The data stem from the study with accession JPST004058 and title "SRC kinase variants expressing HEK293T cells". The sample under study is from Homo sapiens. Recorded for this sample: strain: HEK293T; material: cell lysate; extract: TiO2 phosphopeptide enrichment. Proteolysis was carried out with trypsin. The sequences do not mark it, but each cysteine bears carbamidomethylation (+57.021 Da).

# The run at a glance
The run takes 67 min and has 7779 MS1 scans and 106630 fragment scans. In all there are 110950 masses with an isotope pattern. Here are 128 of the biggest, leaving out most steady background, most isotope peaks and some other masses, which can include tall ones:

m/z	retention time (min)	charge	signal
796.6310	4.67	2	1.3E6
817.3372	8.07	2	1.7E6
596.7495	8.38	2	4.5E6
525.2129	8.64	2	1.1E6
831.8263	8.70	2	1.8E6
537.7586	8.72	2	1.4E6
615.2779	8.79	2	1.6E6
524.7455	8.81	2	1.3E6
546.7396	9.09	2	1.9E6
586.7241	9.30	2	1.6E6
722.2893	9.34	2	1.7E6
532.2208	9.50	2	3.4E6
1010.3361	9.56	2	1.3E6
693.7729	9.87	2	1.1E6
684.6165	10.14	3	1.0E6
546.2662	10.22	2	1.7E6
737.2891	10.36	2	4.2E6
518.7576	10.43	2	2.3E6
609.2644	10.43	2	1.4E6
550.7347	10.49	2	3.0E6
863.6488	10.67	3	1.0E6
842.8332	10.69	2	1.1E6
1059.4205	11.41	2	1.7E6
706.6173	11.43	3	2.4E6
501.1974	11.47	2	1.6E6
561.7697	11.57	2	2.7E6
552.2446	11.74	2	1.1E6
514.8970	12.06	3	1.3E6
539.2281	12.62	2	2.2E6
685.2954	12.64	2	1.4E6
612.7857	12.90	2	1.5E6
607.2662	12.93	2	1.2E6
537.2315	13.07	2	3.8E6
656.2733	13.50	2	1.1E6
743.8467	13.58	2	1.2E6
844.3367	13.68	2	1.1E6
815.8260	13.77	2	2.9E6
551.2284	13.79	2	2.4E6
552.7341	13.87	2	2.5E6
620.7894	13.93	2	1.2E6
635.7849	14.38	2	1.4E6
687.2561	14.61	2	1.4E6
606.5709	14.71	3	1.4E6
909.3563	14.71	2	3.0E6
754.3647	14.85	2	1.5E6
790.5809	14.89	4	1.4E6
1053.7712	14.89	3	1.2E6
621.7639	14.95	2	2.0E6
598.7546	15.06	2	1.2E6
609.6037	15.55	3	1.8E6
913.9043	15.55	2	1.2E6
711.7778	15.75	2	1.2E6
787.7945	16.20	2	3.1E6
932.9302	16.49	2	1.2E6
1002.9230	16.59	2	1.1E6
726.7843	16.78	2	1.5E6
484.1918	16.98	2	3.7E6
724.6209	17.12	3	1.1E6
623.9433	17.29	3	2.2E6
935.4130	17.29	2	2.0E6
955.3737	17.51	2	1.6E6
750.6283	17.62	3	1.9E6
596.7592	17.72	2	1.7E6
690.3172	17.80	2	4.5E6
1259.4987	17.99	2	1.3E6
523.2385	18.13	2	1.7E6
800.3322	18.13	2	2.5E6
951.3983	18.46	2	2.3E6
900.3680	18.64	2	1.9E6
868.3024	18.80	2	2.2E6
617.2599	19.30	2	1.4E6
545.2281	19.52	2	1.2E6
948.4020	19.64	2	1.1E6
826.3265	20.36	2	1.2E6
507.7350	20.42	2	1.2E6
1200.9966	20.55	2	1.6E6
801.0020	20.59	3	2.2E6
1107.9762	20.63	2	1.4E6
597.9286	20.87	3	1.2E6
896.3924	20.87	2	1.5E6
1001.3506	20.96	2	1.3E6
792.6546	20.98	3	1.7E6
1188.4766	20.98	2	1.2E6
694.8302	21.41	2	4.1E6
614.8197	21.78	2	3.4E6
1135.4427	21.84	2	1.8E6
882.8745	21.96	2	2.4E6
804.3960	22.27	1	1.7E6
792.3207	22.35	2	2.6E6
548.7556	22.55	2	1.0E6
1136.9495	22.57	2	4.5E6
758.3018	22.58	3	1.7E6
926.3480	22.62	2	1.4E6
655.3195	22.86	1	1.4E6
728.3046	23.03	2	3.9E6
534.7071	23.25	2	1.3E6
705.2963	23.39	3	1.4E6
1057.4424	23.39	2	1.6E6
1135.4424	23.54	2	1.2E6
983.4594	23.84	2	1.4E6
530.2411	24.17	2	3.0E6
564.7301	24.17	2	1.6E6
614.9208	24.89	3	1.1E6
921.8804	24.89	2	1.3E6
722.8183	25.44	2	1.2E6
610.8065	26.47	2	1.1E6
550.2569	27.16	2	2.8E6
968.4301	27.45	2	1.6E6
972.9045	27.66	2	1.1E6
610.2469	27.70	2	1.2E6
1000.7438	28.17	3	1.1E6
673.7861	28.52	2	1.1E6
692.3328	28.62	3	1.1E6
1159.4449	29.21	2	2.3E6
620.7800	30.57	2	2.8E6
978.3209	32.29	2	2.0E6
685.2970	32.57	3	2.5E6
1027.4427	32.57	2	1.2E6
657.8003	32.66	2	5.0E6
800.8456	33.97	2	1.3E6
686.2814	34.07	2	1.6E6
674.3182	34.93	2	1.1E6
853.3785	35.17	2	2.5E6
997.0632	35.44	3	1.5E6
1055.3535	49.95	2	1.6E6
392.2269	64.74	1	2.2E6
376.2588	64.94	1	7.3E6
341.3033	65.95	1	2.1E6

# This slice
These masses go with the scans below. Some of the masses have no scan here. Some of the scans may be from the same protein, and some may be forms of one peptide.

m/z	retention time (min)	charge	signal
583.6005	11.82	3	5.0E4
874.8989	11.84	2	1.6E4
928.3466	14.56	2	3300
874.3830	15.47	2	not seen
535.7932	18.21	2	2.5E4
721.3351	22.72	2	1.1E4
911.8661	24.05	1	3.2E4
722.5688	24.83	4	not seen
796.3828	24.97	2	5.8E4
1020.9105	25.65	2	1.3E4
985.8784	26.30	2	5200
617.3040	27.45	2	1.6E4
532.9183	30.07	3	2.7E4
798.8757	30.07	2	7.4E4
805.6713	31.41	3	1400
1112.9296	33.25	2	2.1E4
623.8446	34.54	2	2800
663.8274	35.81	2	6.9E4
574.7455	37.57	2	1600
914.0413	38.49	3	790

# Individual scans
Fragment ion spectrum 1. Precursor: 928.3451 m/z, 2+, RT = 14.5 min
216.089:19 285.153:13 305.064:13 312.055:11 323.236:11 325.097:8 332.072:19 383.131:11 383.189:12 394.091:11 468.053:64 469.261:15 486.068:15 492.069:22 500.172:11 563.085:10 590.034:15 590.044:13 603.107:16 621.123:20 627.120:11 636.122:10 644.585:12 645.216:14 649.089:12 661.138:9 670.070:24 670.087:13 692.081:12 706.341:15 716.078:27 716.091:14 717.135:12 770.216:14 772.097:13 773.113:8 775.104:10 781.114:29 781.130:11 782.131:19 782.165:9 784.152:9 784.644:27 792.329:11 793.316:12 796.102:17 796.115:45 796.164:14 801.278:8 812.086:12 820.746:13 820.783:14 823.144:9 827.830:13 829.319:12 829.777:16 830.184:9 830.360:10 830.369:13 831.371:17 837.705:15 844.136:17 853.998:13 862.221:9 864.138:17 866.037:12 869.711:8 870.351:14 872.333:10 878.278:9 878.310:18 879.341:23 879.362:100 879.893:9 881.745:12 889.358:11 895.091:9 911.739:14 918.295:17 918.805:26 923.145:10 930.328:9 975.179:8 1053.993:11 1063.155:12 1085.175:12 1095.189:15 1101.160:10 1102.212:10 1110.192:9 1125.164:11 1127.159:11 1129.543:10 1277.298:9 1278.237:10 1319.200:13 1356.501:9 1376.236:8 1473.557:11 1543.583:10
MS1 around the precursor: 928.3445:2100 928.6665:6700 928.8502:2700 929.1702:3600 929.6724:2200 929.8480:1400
Hits: no confident match

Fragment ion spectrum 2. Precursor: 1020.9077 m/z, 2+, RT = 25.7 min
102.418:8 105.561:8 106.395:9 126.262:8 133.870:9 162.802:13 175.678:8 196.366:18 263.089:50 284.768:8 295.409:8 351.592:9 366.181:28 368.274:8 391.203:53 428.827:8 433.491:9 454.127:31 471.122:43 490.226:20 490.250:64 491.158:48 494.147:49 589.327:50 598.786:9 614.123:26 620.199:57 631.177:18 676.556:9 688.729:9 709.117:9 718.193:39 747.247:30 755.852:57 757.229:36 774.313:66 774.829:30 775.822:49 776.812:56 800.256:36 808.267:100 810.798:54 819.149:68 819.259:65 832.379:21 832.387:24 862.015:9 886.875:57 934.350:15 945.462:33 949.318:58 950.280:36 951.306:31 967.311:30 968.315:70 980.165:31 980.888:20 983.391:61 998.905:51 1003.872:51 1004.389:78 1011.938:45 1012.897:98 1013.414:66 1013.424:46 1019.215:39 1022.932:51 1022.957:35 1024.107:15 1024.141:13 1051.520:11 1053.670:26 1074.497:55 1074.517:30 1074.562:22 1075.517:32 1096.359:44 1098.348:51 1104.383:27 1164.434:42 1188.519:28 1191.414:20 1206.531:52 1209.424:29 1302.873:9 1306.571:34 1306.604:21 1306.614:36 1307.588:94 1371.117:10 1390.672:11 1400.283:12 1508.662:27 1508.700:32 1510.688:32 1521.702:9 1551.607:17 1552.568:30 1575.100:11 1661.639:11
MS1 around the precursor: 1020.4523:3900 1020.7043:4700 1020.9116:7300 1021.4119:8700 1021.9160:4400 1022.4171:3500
Hits:
  SEDCNETMEIENVDNNK (high)
Protein: Very large A-kinase anchor protein (CRYBG3, Q68DQ2)
Fragment matches: 490.226 (y4), 832.379 (y7), 945.462 (y8), 1074.497 (y9), 1306.604 (y11), 967.311 (b8), 1096.359 (b9), 1209.424 (b10), 1551.607 (b13), 1188.519 (y10-NH3), 718.193 (b6-NH3), 819.259 (b7-NH3), 949.318 (b8-H2O), 950.280 (b8-NH3), 1191.414 (b10-H2O)

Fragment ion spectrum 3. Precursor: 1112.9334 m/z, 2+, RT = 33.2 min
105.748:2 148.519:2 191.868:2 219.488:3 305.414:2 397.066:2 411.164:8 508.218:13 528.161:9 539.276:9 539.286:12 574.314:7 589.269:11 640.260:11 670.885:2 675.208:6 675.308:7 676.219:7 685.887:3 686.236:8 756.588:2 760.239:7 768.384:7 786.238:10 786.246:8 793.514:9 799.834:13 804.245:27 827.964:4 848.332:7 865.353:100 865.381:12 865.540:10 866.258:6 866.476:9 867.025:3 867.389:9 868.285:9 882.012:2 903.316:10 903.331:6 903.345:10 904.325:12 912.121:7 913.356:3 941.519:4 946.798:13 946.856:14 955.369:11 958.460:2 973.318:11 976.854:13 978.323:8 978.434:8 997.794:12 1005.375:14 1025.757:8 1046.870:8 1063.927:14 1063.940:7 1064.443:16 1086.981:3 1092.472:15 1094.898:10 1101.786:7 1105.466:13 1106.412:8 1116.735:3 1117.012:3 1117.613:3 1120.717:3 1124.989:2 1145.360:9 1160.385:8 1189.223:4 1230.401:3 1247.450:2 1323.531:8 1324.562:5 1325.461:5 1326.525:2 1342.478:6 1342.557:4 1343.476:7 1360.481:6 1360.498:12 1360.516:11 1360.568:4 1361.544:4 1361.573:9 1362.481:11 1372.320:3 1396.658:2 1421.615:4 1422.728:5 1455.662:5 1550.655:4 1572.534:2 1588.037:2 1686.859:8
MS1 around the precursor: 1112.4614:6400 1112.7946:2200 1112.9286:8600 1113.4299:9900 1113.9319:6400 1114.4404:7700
Hits:
  EADDDEEVDDNIPEMPS[Phospho]PK (very high)
Protein: DNA (cytosine-5)-methyltransferase 1 (DNMT1, P26358)
Fragment matches: 411.164 (y3), 508.218 (y4), 865.353 (y7), 978.434 (y8), 1092.472 (y9), 1421.615 (y12), 1550.655 (y13), 955.369 (y16^2+), 675.208 (b6), 804.245 (b7), 903.316 (b8), 1360.498 (b12), 848.332 (y7-NH3), 946.856 (y16-NH3^2+), 528.161 (b5-H2O), 786.246 (b7-H2O), 1230.401 (b11-NH3), 1342.478 (b12-H2O), 1343.476 (b12-NH3), 1063.940 (p-H3PO4^2+), 1064.443 (p-H3PO4^2+ isotope)

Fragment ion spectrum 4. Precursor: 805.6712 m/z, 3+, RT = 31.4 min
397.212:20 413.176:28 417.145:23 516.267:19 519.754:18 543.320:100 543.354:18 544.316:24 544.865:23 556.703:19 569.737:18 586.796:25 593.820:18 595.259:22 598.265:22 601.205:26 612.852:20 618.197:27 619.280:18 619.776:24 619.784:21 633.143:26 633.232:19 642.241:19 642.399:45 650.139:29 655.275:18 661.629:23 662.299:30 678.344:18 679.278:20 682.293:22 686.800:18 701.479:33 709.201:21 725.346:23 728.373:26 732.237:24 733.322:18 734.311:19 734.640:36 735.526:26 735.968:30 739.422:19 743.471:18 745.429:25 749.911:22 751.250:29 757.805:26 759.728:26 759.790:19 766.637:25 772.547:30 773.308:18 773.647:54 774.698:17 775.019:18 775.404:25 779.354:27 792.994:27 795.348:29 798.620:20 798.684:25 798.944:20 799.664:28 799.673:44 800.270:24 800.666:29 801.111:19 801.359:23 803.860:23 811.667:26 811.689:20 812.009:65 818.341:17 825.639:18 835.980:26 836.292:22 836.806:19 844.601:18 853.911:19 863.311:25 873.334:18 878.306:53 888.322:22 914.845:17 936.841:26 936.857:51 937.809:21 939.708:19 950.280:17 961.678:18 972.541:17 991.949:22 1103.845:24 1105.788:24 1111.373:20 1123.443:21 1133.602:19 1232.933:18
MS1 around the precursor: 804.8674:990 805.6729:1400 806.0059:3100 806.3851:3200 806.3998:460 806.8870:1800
Hits:
  TRSY[Phospho]DNLT[Phospho]TACDNTVPLASR (very low)
  TRS[Phospho]Y[Phospho]DNLTTACDNTVPLASR (very low)
  T[Phospho]RSY[Phospho]DNLTTACDNTVPLASR (very low)
  TRSY[Phospho]DNLTT[Phospho]ACDNTVPLASR (very low)
Same sequence; the site is what is uncertain.
Protein: Phosphatidylinositol-3,5-bisphosphate 3-phosphatase MTMR3 (MTMR3, Q13615), if the peptide is right
Fragment matches (top candidate): 543.320 (y5), 642.399 (y6), 1111.373 (b8), 642.241 (b10^2+), 836.806 (b13^2+), 936.841 (b15^2+), 734.311 (y13-H2O^2+), 800.270 (b6-NH3), 633.232 (b10-H2O^2+), 878.306 (b14-H2O^2+), 799.673 (p-H2O^3+)

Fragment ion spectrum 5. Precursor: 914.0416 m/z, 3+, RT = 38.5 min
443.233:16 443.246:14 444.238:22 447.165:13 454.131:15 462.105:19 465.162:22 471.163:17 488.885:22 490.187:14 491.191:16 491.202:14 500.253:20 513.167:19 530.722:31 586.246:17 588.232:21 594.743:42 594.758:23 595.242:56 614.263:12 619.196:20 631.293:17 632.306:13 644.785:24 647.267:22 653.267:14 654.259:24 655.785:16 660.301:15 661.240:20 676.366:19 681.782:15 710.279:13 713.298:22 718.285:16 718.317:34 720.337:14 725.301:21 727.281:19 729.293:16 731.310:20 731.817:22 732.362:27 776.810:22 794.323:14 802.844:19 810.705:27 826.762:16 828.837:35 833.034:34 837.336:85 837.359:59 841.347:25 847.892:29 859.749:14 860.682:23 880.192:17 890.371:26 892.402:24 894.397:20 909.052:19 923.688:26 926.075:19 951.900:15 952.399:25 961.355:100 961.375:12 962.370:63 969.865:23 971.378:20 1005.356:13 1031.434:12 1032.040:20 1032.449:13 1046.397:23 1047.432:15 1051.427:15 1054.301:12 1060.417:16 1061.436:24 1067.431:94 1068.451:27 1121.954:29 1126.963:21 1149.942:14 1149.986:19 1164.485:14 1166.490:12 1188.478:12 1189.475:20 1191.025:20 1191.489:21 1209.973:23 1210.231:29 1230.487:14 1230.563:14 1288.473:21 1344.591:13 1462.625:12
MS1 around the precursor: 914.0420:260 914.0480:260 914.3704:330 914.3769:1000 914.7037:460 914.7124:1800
Hits:
  CTVEYGEDLPECVQVY[Phospho]SMGGPNR (very high)
Protein: DNA (cytosine-5)-methyltransferase 1 (DNMT1, P26358)
Fragment matches: 443.233 (y4), 500.253 (y5), 631.293 (y6), 718.317 (y7), 961.355 (y8), 1060.417 (y9), 530.722 (y9^2+), 1188.478 (y10), 594.743 (y10^2+), 837.336 (y14^2+), 490.187 (b4), 653.267 (b5), 710.279 (b6), 1067.431 (b9), 1164.485 (b10), 614.263 (y6-NH3), 828.837 (y14-NH3^2+), 462.105 (internal Y[Phospho]SM), 465.162 (internal YGED), 471.163 (internal QVY[Phospho]), 595.242 (y10^2+ isotope)

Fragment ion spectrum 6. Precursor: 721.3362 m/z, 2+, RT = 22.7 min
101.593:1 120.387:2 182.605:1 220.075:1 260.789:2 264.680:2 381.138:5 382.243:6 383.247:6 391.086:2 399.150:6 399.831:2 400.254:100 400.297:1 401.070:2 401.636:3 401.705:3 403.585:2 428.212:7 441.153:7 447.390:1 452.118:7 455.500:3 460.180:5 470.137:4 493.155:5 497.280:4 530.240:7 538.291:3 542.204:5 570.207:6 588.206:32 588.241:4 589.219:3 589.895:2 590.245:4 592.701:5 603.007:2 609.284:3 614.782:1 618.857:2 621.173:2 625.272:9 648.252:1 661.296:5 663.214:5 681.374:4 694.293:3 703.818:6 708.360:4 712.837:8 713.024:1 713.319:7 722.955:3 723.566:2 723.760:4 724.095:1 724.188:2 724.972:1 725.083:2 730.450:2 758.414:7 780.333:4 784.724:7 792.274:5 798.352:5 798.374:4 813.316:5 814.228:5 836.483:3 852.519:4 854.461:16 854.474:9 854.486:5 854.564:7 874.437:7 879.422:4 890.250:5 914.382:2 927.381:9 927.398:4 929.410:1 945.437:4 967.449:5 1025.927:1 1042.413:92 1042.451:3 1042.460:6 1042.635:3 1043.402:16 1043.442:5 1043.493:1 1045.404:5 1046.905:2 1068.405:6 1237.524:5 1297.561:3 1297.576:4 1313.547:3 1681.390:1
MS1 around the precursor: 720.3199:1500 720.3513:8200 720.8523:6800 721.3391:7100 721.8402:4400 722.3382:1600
Hits:
  KSY[Phospho]EPLEDPGVK (high)
Protein: Transaldolase (TALDO1, P37837)
Fragment matches: 400.254 (y4), 854.461 (y8), 588.206 (b4), 798.352 (b6), 927.381 (b7), 1042.413 (b8), 382.243 (y4-H2O), 441.153 (b3-H2O), 780.333 (b6-H2O), 399.150 (internal EDPG), 609.284 (internal PLEDPG)

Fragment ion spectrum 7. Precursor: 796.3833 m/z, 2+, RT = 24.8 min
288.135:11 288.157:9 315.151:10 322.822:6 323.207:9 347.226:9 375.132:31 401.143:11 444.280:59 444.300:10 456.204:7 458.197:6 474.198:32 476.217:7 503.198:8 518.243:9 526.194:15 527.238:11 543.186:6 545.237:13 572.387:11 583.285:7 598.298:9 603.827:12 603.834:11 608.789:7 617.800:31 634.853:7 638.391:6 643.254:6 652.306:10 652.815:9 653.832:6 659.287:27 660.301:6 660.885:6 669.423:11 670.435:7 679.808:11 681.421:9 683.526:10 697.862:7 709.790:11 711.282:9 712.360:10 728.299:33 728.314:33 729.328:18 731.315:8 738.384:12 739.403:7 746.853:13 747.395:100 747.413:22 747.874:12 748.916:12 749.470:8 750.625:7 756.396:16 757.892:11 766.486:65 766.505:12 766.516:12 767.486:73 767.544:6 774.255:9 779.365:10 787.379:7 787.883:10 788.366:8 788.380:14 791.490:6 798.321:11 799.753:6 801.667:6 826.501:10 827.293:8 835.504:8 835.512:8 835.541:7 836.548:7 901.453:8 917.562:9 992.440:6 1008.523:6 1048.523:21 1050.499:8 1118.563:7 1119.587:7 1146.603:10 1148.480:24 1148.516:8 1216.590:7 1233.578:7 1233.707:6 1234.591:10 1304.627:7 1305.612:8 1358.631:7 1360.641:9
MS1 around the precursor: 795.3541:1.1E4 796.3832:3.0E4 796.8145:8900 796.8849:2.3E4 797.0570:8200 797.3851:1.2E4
Hits:
  VGMADANS[Phospho]PPKPLSK (very high)
Protein: DNA (cytosine-5)-methyltransferase 1 (DNMT1, P26358)
Fragment matches: 347.226 (y3), 444.280 (y4), 572.387 (y5), 669.423 (y6), 766.486 (y7), 1118.563 (y10), 1233.578 (y11), 1304.627 (y12), 652.815 (y12^2+), 746.853 (y14^2+), 288.135 (b3), 474.198 (b5), 545.237 (b6), 659.287 (b7), 1148.480 (b11), 1358.631 (b13), 679.808 (b13^2+), 749.470 (y7-NH3), 835.504 (y8-H3PO4), 608.789 (y11-NH3^2+), 603.827 (y12-H3PO4^2+), 697.862 (y14-H3PO4^2+), 527.238 (b6-H2O), 728.299 (b8-H3PO4), 1050.499 (b11-H3PO4), 747.395 (p-H3PO4^2+), 787.379 (p-H2O^2+), 787.883 (p-NH3^2+), 323.207 (internal PPK), 375.132 (internal GMAD), 788.380 (p-NH3^2+ isotope), 1234.591 (y11 isotope)

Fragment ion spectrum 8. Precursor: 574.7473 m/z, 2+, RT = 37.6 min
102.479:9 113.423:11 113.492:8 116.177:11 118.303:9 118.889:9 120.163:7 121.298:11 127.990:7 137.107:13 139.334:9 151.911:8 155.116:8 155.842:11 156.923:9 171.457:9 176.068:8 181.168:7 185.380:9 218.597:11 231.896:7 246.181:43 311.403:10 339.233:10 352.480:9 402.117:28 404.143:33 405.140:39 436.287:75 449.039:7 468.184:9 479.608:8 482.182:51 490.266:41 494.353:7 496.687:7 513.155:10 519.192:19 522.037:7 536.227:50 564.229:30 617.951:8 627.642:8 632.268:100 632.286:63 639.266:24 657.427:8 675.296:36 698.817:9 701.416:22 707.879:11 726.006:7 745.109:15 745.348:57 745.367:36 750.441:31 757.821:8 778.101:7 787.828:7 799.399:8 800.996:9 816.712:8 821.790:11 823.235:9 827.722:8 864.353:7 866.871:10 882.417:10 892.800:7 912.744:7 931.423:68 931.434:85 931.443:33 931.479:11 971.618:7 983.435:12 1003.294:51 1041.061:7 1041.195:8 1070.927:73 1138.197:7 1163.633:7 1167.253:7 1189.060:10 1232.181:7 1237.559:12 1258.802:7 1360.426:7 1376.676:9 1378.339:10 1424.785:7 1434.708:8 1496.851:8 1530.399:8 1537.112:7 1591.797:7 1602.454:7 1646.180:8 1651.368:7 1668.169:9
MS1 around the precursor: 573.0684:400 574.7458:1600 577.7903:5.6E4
Hits:
  GCWILY[Phospho]EK (high)
Protein: Very large A-kinase anchor protein (CRYBG3, Q68DQ2)
Fragment matches: 519.192 (y3), 632.268 (y4), 745.348 (y5), 931.434 (y6), 404.143 (b3)

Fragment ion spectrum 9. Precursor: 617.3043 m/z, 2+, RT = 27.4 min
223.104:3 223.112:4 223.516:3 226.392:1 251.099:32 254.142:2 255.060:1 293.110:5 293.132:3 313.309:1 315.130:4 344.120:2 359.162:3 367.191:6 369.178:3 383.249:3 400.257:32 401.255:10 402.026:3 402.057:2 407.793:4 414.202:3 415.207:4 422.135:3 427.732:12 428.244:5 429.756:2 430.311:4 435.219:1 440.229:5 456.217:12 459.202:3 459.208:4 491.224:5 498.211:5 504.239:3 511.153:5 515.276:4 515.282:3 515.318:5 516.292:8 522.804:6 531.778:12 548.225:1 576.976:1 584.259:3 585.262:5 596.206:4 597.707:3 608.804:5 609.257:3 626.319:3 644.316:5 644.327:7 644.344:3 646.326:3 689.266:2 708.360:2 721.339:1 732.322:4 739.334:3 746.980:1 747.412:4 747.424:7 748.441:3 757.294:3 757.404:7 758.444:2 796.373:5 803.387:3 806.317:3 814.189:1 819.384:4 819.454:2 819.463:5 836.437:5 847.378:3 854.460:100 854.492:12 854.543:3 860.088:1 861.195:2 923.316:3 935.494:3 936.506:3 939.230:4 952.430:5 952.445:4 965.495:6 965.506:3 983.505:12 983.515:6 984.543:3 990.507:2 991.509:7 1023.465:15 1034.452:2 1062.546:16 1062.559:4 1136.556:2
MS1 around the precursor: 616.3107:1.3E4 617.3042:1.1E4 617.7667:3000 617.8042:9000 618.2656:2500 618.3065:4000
Hits:
  SYEPLEDPGVK (very high)
Protein: Transaldolase (TALDO1, P37837)
Fragment matches: 400.257 (y4), 515.282 (y5), 644.327 (y6), 757.404 (y7), 854.460 (y8), 427.732 (y8^2+), 983.505 (y9), 251.099 (b2), 626.319 (y6-H2O), 836.437 (y8-H2O), 965.495 (y9-H2O), 223.104 (a2), 369.178 (internal DPGV)

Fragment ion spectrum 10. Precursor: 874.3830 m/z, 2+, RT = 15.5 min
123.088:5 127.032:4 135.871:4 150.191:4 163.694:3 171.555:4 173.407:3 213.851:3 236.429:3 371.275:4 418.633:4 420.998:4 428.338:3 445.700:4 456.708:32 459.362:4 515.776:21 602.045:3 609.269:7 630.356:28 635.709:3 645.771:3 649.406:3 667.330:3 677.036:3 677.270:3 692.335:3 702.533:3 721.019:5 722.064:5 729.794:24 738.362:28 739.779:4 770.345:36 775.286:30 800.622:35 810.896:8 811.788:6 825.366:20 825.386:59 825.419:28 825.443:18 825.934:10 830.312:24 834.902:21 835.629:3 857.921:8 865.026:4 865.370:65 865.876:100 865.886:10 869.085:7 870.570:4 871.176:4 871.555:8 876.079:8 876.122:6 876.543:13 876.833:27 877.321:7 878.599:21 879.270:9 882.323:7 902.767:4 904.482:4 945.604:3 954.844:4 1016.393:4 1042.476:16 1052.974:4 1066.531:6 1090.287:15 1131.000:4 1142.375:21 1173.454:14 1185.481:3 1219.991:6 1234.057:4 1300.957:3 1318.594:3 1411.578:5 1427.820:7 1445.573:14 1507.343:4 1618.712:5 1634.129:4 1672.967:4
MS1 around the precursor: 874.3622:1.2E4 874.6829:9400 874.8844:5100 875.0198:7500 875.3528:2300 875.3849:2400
Hits: unknown

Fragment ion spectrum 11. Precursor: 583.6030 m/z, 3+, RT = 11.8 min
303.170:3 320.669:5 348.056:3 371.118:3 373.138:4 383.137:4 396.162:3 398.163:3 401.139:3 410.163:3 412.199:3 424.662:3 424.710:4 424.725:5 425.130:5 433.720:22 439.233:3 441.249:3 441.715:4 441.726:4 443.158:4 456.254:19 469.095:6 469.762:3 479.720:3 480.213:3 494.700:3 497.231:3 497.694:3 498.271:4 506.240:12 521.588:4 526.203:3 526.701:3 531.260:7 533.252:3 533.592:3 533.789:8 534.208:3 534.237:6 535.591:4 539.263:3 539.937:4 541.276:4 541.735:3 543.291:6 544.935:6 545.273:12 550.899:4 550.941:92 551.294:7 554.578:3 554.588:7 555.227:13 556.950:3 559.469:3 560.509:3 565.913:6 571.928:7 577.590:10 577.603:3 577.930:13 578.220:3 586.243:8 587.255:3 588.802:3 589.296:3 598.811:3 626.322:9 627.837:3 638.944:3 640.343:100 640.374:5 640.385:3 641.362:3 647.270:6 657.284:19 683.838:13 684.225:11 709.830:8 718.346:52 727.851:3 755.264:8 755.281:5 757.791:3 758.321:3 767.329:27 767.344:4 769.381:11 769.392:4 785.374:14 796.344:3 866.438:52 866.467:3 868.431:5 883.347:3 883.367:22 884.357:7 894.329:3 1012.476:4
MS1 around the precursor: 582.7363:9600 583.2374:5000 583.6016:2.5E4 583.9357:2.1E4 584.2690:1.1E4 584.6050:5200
Hits:
  SKS[Phospho]DGEAKPEPSPSPR (very high)
Protein: DNA (cytosine-5)-methyltransferase 1 (DNMT1, P26358)
Fragment matches: 456.254 (y4), 543.291 (y5), 640.343 (y6), 320.669 (y6^2+), 769.381 (y7), 866.438 (y8), 433.720 (y8^2+), 626.322 (y12^2+), 683.838 (y13^2+), 767.329 (y14^2+), 554.588 (y15^3+), 383.137 (b3), 684.225 (b6), 755.264 (b7), 883.347 (b8), 555.227 (b10^2+), 647.270 (b12^2+), 439.233 (y4-NH3), 424.710 (y8-H2O^2+), 588.802 (y11-H2O^2+), 589.296 (y11-NH3^2+), 718.346 (y14-H3PO4^2+), 758.321 (y14-H2O^2+), 586.243 (b6-H3PO4), 657.284 (b7-H3PO4), 785.374 (b8-H3PO4), 441.715 (b9-H3PO4^2+), 506.240 (b10-H3PO4^2+), 550.941 (p-H3PO4^3+), 577.590 (p-H2O^3+), 577.930 (p-NH3^3+), 373.138 (internal DGEA), 469.095 (internal S[Phospho]DGE)

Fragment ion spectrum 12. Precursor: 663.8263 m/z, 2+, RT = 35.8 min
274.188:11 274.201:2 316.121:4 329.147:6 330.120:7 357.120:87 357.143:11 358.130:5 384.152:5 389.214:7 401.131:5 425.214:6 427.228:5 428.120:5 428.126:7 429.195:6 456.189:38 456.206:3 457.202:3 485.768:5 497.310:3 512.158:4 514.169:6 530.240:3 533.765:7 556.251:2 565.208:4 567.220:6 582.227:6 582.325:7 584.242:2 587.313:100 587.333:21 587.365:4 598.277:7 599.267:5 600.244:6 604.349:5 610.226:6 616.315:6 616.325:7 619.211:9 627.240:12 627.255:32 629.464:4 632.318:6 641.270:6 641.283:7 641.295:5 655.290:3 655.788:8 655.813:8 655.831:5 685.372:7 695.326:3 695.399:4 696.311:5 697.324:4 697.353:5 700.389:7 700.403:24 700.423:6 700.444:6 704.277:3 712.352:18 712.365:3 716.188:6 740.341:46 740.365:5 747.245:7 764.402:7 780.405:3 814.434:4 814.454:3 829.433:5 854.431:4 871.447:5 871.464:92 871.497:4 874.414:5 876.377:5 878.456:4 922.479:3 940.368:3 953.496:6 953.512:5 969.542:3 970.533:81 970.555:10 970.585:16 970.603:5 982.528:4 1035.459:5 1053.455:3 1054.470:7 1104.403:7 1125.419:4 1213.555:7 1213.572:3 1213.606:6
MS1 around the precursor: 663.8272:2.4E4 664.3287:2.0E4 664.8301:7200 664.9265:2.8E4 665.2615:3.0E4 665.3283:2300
Hits:
  IY[Phospho]VGNLPTDVR (very high)
Protein: Serine/arginine-rich splicing factor 9 (SRSF9, Q13242)
Fragment matches: 274.188 (y2), 389.214 (y3), 587.313 (y5), 700.403 (y6), 814.434 (y7), 871.464 (y8), 970.533 (y9), 485.768 (y9^2+), 1213.555 (y10), 357.120 (b2), 456.189 (b3), 627.255 (b5), 740.341 (b6), 1053.455 (b9), 854.431 (y8-NH3), 427.228 (y8-H2O^2+), 953.512 (y9-NH3), 598.277 (y10-H2O^2+), 610.226 (b5-NH3), 1035.459 (b9-H2O), 514.169 (internal Y[Phospho]VGN)

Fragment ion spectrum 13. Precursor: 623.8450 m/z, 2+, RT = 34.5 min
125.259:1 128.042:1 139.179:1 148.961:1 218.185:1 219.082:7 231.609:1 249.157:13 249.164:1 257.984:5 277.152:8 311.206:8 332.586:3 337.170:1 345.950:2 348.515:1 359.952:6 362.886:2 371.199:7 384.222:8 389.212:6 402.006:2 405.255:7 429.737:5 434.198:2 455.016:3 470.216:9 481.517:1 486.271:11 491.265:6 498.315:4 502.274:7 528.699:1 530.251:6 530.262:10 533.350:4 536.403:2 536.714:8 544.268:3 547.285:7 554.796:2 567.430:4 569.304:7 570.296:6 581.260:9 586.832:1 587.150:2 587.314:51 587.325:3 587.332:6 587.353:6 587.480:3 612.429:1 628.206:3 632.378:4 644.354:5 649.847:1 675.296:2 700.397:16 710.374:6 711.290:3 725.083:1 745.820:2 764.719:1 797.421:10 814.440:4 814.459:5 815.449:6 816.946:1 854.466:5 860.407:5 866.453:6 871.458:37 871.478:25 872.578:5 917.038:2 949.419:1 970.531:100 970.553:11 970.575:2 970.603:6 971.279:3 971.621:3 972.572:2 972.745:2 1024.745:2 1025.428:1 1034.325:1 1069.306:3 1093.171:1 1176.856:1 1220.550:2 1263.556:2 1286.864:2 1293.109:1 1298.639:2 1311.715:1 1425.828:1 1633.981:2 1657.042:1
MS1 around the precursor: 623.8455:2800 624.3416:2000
Compared with scan 12, the neutral mass is about 79.96 Da lighter. The peaks in common include that scan's y3, y5, y6, y7, y8 and y9. Moved by the same mass: scan 12's b2 to 277.152, b5 to 547.285.
Hits:
  IYVGNLPTDVR (very high)
Protein: Serine/arginine-rich splicing factor 9 (SRSF9, Q13242)
Fragment matches: 389.212 (y3), 587.314 (y5), 700.397 (y6), 814.440 (y7), 871.458 (y8), 970.531 (y9), 277.152 (b2), 547.285 (b5), 371.199 (y3-H2O), 569.304 (y5-H2O), 797.421 (y7-NH3), 530.262 (b5-NH3), 249.157 (a2), 384.222 (internal VGNL), 434.198 (internal YVGN)

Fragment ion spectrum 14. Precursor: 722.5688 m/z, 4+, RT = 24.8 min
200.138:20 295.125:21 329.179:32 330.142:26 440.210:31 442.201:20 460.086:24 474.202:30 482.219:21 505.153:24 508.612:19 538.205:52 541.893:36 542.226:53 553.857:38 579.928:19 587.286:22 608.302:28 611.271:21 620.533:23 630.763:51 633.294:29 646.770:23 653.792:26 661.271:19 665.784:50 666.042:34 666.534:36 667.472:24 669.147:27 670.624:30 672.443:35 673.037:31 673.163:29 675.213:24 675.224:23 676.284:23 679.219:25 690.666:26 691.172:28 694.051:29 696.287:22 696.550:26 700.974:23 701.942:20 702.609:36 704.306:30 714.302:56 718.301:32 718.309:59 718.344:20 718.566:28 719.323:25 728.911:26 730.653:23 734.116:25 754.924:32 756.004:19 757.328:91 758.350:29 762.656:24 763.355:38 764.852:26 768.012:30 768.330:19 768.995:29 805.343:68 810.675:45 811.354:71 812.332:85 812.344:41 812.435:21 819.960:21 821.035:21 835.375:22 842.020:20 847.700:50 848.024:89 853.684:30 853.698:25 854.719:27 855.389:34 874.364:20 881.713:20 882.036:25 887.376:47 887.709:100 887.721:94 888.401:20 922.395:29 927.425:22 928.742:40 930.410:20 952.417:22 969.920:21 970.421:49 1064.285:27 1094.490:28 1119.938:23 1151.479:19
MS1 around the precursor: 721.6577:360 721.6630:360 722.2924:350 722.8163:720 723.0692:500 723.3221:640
Hits:
  NLTEQNSYSNIPHEGKHT[Phospho]PLY[Phospho]ER (high)
Protein: Constitutive coactivator of PPAR-gamma-like protein 1 (FAM120A, Q9NZB2) (or a close relative)
Fragment matches: 757.328 (y5), 538.205 (y7^2+), 630.763 (y9^2+), 812.344 (y12^2+), 541.893 (y12^3+), 700.974 (y16^3+), 810.675 (y19^3+), 853.698 (y20^3+), 887.376 (y21^3+), 665.784 (y21^4+), 694.051 (y22^4+), 329.179 (b3), 1151.479 (b10), 763.355 (y12-H3PO4^2+), 440.210 (b4-H2O), 200.138 (a2), 718.309 (p-NH3^4+), 542.226 (y12^3+ isotope), 718.566 (p-NH3^4+ isotope), 887.709 (y21^3+ isotope)

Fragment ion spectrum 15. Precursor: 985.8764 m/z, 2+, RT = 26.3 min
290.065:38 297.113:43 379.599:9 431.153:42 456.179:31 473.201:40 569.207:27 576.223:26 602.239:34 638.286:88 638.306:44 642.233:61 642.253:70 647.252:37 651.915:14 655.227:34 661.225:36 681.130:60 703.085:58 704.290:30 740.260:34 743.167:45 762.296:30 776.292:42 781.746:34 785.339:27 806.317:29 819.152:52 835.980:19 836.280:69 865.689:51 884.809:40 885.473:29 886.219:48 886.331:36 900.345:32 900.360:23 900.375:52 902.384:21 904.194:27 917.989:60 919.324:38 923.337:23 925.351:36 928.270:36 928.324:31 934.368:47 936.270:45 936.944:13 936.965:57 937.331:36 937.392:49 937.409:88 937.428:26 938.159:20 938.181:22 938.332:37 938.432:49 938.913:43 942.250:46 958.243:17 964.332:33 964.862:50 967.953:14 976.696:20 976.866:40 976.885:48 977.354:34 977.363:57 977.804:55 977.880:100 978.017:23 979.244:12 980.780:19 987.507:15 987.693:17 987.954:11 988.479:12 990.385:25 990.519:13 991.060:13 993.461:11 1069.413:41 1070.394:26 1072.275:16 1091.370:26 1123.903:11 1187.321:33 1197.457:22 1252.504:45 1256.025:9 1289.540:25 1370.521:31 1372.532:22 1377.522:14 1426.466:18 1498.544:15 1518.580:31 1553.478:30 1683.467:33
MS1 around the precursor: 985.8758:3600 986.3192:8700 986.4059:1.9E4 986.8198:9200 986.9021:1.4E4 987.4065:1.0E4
Hits:
  QTGGEEGDGASGYDAY[Phospho]WK (high)
Protein: Zinc finger protein 330 (ZNF330, Q9Y3S2)
Fragment matches: 576.223 (y3), 647.252 (y4), 762.296 (y5), 925.351 (y6), 1069.413 (y8), 1197.457 (y10), 1498.544 (y13), 473.201 (b5), 602.239 (b6), 456.179 (b5-NH3), 642.233 (b7-NH3), 1377.522 (b15-H2O), 976.866 (p-H2O^2+), 977.363 (p-NH3^2+)

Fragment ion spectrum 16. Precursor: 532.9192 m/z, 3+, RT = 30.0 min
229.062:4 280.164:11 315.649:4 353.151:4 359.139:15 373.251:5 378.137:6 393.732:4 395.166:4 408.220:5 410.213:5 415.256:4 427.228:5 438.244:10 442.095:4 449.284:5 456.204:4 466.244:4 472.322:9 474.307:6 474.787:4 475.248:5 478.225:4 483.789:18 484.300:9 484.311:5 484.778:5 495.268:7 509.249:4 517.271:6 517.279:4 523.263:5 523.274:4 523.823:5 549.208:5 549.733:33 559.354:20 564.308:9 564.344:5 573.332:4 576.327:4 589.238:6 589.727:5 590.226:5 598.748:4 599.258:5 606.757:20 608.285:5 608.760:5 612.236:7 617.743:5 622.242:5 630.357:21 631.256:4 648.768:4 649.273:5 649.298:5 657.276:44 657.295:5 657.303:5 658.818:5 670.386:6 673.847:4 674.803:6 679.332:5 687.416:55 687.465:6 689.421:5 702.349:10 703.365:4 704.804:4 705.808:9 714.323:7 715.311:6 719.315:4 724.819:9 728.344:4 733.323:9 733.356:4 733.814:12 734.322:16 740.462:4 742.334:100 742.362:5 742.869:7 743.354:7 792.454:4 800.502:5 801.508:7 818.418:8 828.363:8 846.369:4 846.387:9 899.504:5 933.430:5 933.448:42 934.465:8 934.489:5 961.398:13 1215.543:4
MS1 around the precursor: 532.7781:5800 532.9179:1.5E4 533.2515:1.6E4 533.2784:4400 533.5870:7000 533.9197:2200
Hits:
  IGITNHDEY[Phospho]SLVR (very high)
Protein: Talin-1 (TLN1, Q9Y490)
Fragment matches: 474.307 (y4), 846.369 (y6), 961.398 (y7), 549.733 (y8^2+), 606.757 (y9^2+), 657.276 (y10^2+), 742.334 (y12^2+), 828.363 (y6-H2O), 648.768 (y10-NH3^2+), 704.804 (y11-H2O^2+), 733.323 (y12-H2O^2+), 733.814 (y12-NH3^2+), 733.356 (b7-H2O), 649.273 (y10-NH3^2+ isotope), 734.322 (y12-NH3^2+ isotope)

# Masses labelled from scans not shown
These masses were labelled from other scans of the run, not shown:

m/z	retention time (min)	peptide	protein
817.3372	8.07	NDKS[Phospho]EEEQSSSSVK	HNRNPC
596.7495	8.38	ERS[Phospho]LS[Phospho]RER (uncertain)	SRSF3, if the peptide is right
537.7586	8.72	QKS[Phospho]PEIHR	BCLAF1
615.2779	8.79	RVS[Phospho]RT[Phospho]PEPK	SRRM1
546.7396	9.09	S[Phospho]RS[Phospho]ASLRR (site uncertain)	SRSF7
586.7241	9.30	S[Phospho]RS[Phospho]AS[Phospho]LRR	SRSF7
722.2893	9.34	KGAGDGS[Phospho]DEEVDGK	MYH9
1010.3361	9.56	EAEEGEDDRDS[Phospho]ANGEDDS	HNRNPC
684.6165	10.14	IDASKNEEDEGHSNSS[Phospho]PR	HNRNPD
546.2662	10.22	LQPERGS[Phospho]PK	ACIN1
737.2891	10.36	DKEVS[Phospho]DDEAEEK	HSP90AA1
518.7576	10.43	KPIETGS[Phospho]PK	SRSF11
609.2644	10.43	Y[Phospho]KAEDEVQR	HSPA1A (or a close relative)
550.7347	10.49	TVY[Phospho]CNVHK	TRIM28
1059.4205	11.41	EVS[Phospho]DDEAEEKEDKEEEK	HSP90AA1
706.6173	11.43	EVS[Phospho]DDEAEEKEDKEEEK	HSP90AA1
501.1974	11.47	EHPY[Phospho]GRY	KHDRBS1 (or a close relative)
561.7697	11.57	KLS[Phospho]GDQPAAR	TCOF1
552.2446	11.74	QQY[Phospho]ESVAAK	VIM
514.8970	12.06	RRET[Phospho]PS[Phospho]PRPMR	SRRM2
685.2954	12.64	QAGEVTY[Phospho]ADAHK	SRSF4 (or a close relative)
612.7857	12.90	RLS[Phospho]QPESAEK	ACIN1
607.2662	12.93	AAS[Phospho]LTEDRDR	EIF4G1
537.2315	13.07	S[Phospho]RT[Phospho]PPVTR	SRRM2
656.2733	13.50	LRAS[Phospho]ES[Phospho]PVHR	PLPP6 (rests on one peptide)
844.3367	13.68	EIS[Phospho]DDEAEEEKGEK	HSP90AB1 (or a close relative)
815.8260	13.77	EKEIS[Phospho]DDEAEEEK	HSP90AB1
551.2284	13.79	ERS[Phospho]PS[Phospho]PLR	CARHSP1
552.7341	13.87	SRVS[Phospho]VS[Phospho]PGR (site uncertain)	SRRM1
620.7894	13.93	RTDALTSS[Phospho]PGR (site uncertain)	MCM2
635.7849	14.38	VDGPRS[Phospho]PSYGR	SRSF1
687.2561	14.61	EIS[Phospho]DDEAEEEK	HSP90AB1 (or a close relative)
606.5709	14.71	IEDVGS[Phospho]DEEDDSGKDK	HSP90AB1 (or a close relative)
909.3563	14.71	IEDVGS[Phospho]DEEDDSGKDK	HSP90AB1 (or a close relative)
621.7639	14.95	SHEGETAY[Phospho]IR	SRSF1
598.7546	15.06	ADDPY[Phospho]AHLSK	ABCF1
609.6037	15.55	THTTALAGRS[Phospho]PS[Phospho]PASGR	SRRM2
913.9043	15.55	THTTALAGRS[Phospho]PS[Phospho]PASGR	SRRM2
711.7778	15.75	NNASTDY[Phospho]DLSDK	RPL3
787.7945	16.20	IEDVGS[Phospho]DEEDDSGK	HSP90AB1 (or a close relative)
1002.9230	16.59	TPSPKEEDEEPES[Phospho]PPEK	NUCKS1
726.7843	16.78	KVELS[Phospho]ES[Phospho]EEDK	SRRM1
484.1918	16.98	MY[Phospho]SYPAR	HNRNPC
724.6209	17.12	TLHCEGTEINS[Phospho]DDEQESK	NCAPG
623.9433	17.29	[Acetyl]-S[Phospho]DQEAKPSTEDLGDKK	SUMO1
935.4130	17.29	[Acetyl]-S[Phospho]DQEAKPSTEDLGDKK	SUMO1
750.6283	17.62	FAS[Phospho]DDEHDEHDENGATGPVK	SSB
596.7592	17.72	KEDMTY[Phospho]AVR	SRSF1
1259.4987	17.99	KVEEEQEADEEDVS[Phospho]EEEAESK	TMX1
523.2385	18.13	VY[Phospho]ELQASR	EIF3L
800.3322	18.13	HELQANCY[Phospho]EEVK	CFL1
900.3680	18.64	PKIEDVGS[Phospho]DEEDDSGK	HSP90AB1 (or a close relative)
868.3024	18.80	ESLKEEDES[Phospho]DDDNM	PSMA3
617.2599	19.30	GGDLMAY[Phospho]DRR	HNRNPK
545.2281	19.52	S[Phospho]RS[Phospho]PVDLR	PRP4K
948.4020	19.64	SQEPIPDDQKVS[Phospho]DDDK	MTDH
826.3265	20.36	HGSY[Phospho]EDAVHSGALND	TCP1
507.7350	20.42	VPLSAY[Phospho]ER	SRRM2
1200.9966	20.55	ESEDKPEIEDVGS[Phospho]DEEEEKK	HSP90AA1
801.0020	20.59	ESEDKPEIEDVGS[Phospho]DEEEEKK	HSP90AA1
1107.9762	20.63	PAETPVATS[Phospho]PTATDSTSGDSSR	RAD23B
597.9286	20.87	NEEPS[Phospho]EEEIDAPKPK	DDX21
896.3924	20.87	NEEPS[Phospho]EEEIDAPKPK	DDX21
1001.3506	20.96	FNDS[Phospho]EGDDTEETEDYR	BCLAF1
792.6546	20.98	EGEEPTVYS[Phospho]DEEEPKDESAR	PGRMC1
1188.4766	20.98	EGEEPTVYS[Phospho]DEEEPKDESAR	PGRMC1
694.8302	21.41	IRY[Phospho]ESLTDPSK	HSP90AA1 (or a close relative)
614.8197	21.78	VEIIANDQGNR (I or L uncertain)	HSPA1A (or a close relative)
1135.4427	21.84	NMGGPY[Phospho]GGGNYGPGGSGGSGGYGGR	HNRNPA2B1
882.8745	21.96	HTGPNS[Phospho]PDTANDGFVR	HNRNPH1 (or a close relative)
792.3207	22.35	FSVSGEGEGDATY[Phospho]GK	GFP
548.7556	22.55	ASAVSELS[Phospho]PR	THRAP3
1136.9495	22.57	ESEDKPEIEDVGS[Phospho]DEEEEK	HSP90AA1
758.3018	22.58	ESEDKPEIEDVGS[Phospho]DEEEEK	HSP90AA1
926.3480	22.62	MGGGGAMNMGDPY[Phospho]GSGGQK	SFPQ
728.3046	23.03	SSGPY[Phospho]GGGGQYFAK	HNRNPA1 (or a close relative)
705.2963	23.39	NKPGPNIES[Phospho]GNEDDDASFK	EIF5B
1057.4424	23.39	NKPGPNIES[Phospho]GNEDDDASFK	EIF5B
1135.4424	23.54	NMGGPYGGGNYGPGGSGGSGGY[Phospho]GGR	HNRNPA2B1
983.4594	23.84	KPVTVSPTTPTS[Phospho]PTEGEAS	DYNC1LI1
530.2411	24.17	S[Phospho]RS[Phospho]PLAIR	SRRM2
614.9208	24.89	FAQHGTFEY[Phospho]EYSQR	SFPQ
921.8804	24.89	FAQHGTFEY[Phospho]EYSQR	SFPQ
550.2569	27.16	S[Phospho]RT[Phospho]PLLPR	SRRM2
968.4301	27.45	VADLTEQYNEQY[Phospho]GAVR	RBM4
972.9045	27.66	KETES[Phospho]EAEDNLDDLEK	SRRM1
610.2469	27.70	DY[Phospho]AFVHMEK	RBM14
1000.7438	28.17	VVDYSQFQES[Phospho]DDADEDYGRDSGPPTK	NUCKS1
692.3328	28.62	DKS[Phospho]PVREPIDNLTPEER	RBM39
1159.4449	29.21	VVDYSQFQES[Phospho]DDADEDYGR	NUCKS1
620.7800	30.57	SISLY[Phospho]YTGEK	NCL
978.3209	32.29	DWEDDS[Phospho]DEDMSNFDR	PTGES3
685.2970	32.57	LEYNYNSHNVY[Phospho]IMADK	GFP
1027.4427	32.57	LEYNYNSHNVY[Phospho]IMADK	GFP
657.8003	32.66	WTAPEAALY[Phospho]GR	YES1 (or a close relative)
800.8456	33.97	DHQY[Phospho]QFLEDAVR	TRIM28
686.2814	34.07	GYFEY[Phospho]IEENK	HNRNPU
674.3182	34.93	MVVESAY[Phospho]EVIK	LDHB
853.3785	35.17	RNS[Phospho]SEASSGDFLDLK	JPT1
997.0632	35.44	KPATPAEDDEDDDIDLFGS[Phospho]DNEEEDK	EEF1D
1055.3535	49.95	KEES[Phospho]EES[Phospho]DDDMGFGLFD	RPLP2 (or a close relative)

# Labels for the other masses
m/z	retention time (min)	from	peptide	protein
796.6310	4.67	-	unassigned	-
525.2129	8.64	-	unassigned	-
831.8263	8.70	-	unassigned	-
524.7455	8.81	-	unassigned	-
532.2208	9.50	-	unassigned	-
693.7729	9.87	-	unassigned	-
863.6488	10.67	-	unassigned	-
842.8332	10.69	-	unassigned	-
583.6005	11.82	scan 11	SKS[Phospho]DGEAKPEPSPSPR	DNMT1
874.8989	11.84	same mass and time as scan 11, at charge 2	SKS[Phospho]DGEAKPEPSPSPR	DNMT1
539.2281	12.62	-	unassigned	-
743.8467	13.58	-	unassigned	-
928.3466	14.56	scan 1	unassigned	-
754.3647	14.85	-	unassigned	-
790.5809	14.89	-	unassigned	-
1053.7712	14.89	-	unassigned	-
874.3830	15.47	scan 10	unassigned	-
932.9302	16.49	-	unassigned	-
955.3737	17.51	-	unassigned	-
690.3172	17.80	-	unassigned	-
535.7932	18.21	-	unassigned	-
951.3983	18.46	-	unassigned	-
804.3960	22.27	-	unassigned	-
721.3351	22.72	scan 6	KSY[Phospho]EPLEDPGVK	TALDO1
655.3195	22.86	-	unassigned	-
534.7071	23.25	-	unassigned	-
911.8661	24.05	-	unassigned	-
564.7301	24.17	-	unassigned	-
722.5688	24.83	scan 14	NLTEQNSYSNIPHEGKHT[Phospho]PLY[Phospho]ER	FAM120A (or a close relative)
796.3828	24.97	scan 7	VGMADANS[Phospho]PPKPLSK	DNMT1
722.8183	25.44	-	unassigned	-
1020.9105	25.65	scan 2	SEDCNETMEIENVDNNK	CRYBG3
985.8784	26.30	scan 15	QTGGEEGDGASGYDAY[Phospho]WK	ZNF330
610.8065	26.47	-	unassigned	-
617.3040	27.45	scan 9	SYEPLEDPGVK	TALDO1
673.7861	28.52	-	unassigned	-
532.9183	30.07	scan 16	IGITNHDEY[Phospho]SLVR	TLN1
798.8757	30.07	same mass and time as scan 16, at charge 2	IGITNHDEY[Phospho]SLVR	TLN1
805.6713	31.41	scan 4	TRSY[Phospho]DNLT[Phospho]TACDNTVPLASR (only a guess)	MTMR3, if the peptide is right
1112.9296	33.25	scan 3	EADDDEEVDDNIPEMPS[Phospho]PK	DNMT1
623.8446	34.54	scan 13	IYVGNLPTDVR	SRSF9
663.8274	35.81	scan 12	IY[Phospho]VGNLPTDVR	SRSF9
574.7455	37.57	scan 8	GCWILY[Phospho]EK	CRYBG3
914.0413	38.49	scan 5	CTVEYGEDLPECVQVY[Phospho]SMGGPNR	DNMT1
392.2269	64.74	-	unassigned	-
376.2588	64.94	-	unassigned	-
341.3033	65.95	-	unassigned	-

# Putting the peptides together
- Scans 2 and 8: 2 peptides of Very large A-kinase anchor protein (CRYBG3, Q68DQ2). These scans cover residues 1447-1463 and 2334-2341 of its 2970 residues.
- Scans 3, 5, 7 and 11: 4 peptides of DNA (cytosine-5)-methyltransferase 1 (DNMT1, P26358). These scans cover residues 120-134, 141-156, 698-716 and 1060-1082 of its 1616 residues.
- Scans 6 and 9: 2 peptides of Transaldolase (TALDO1, P37837). These scans cover residues 204-215 of its 337 residues.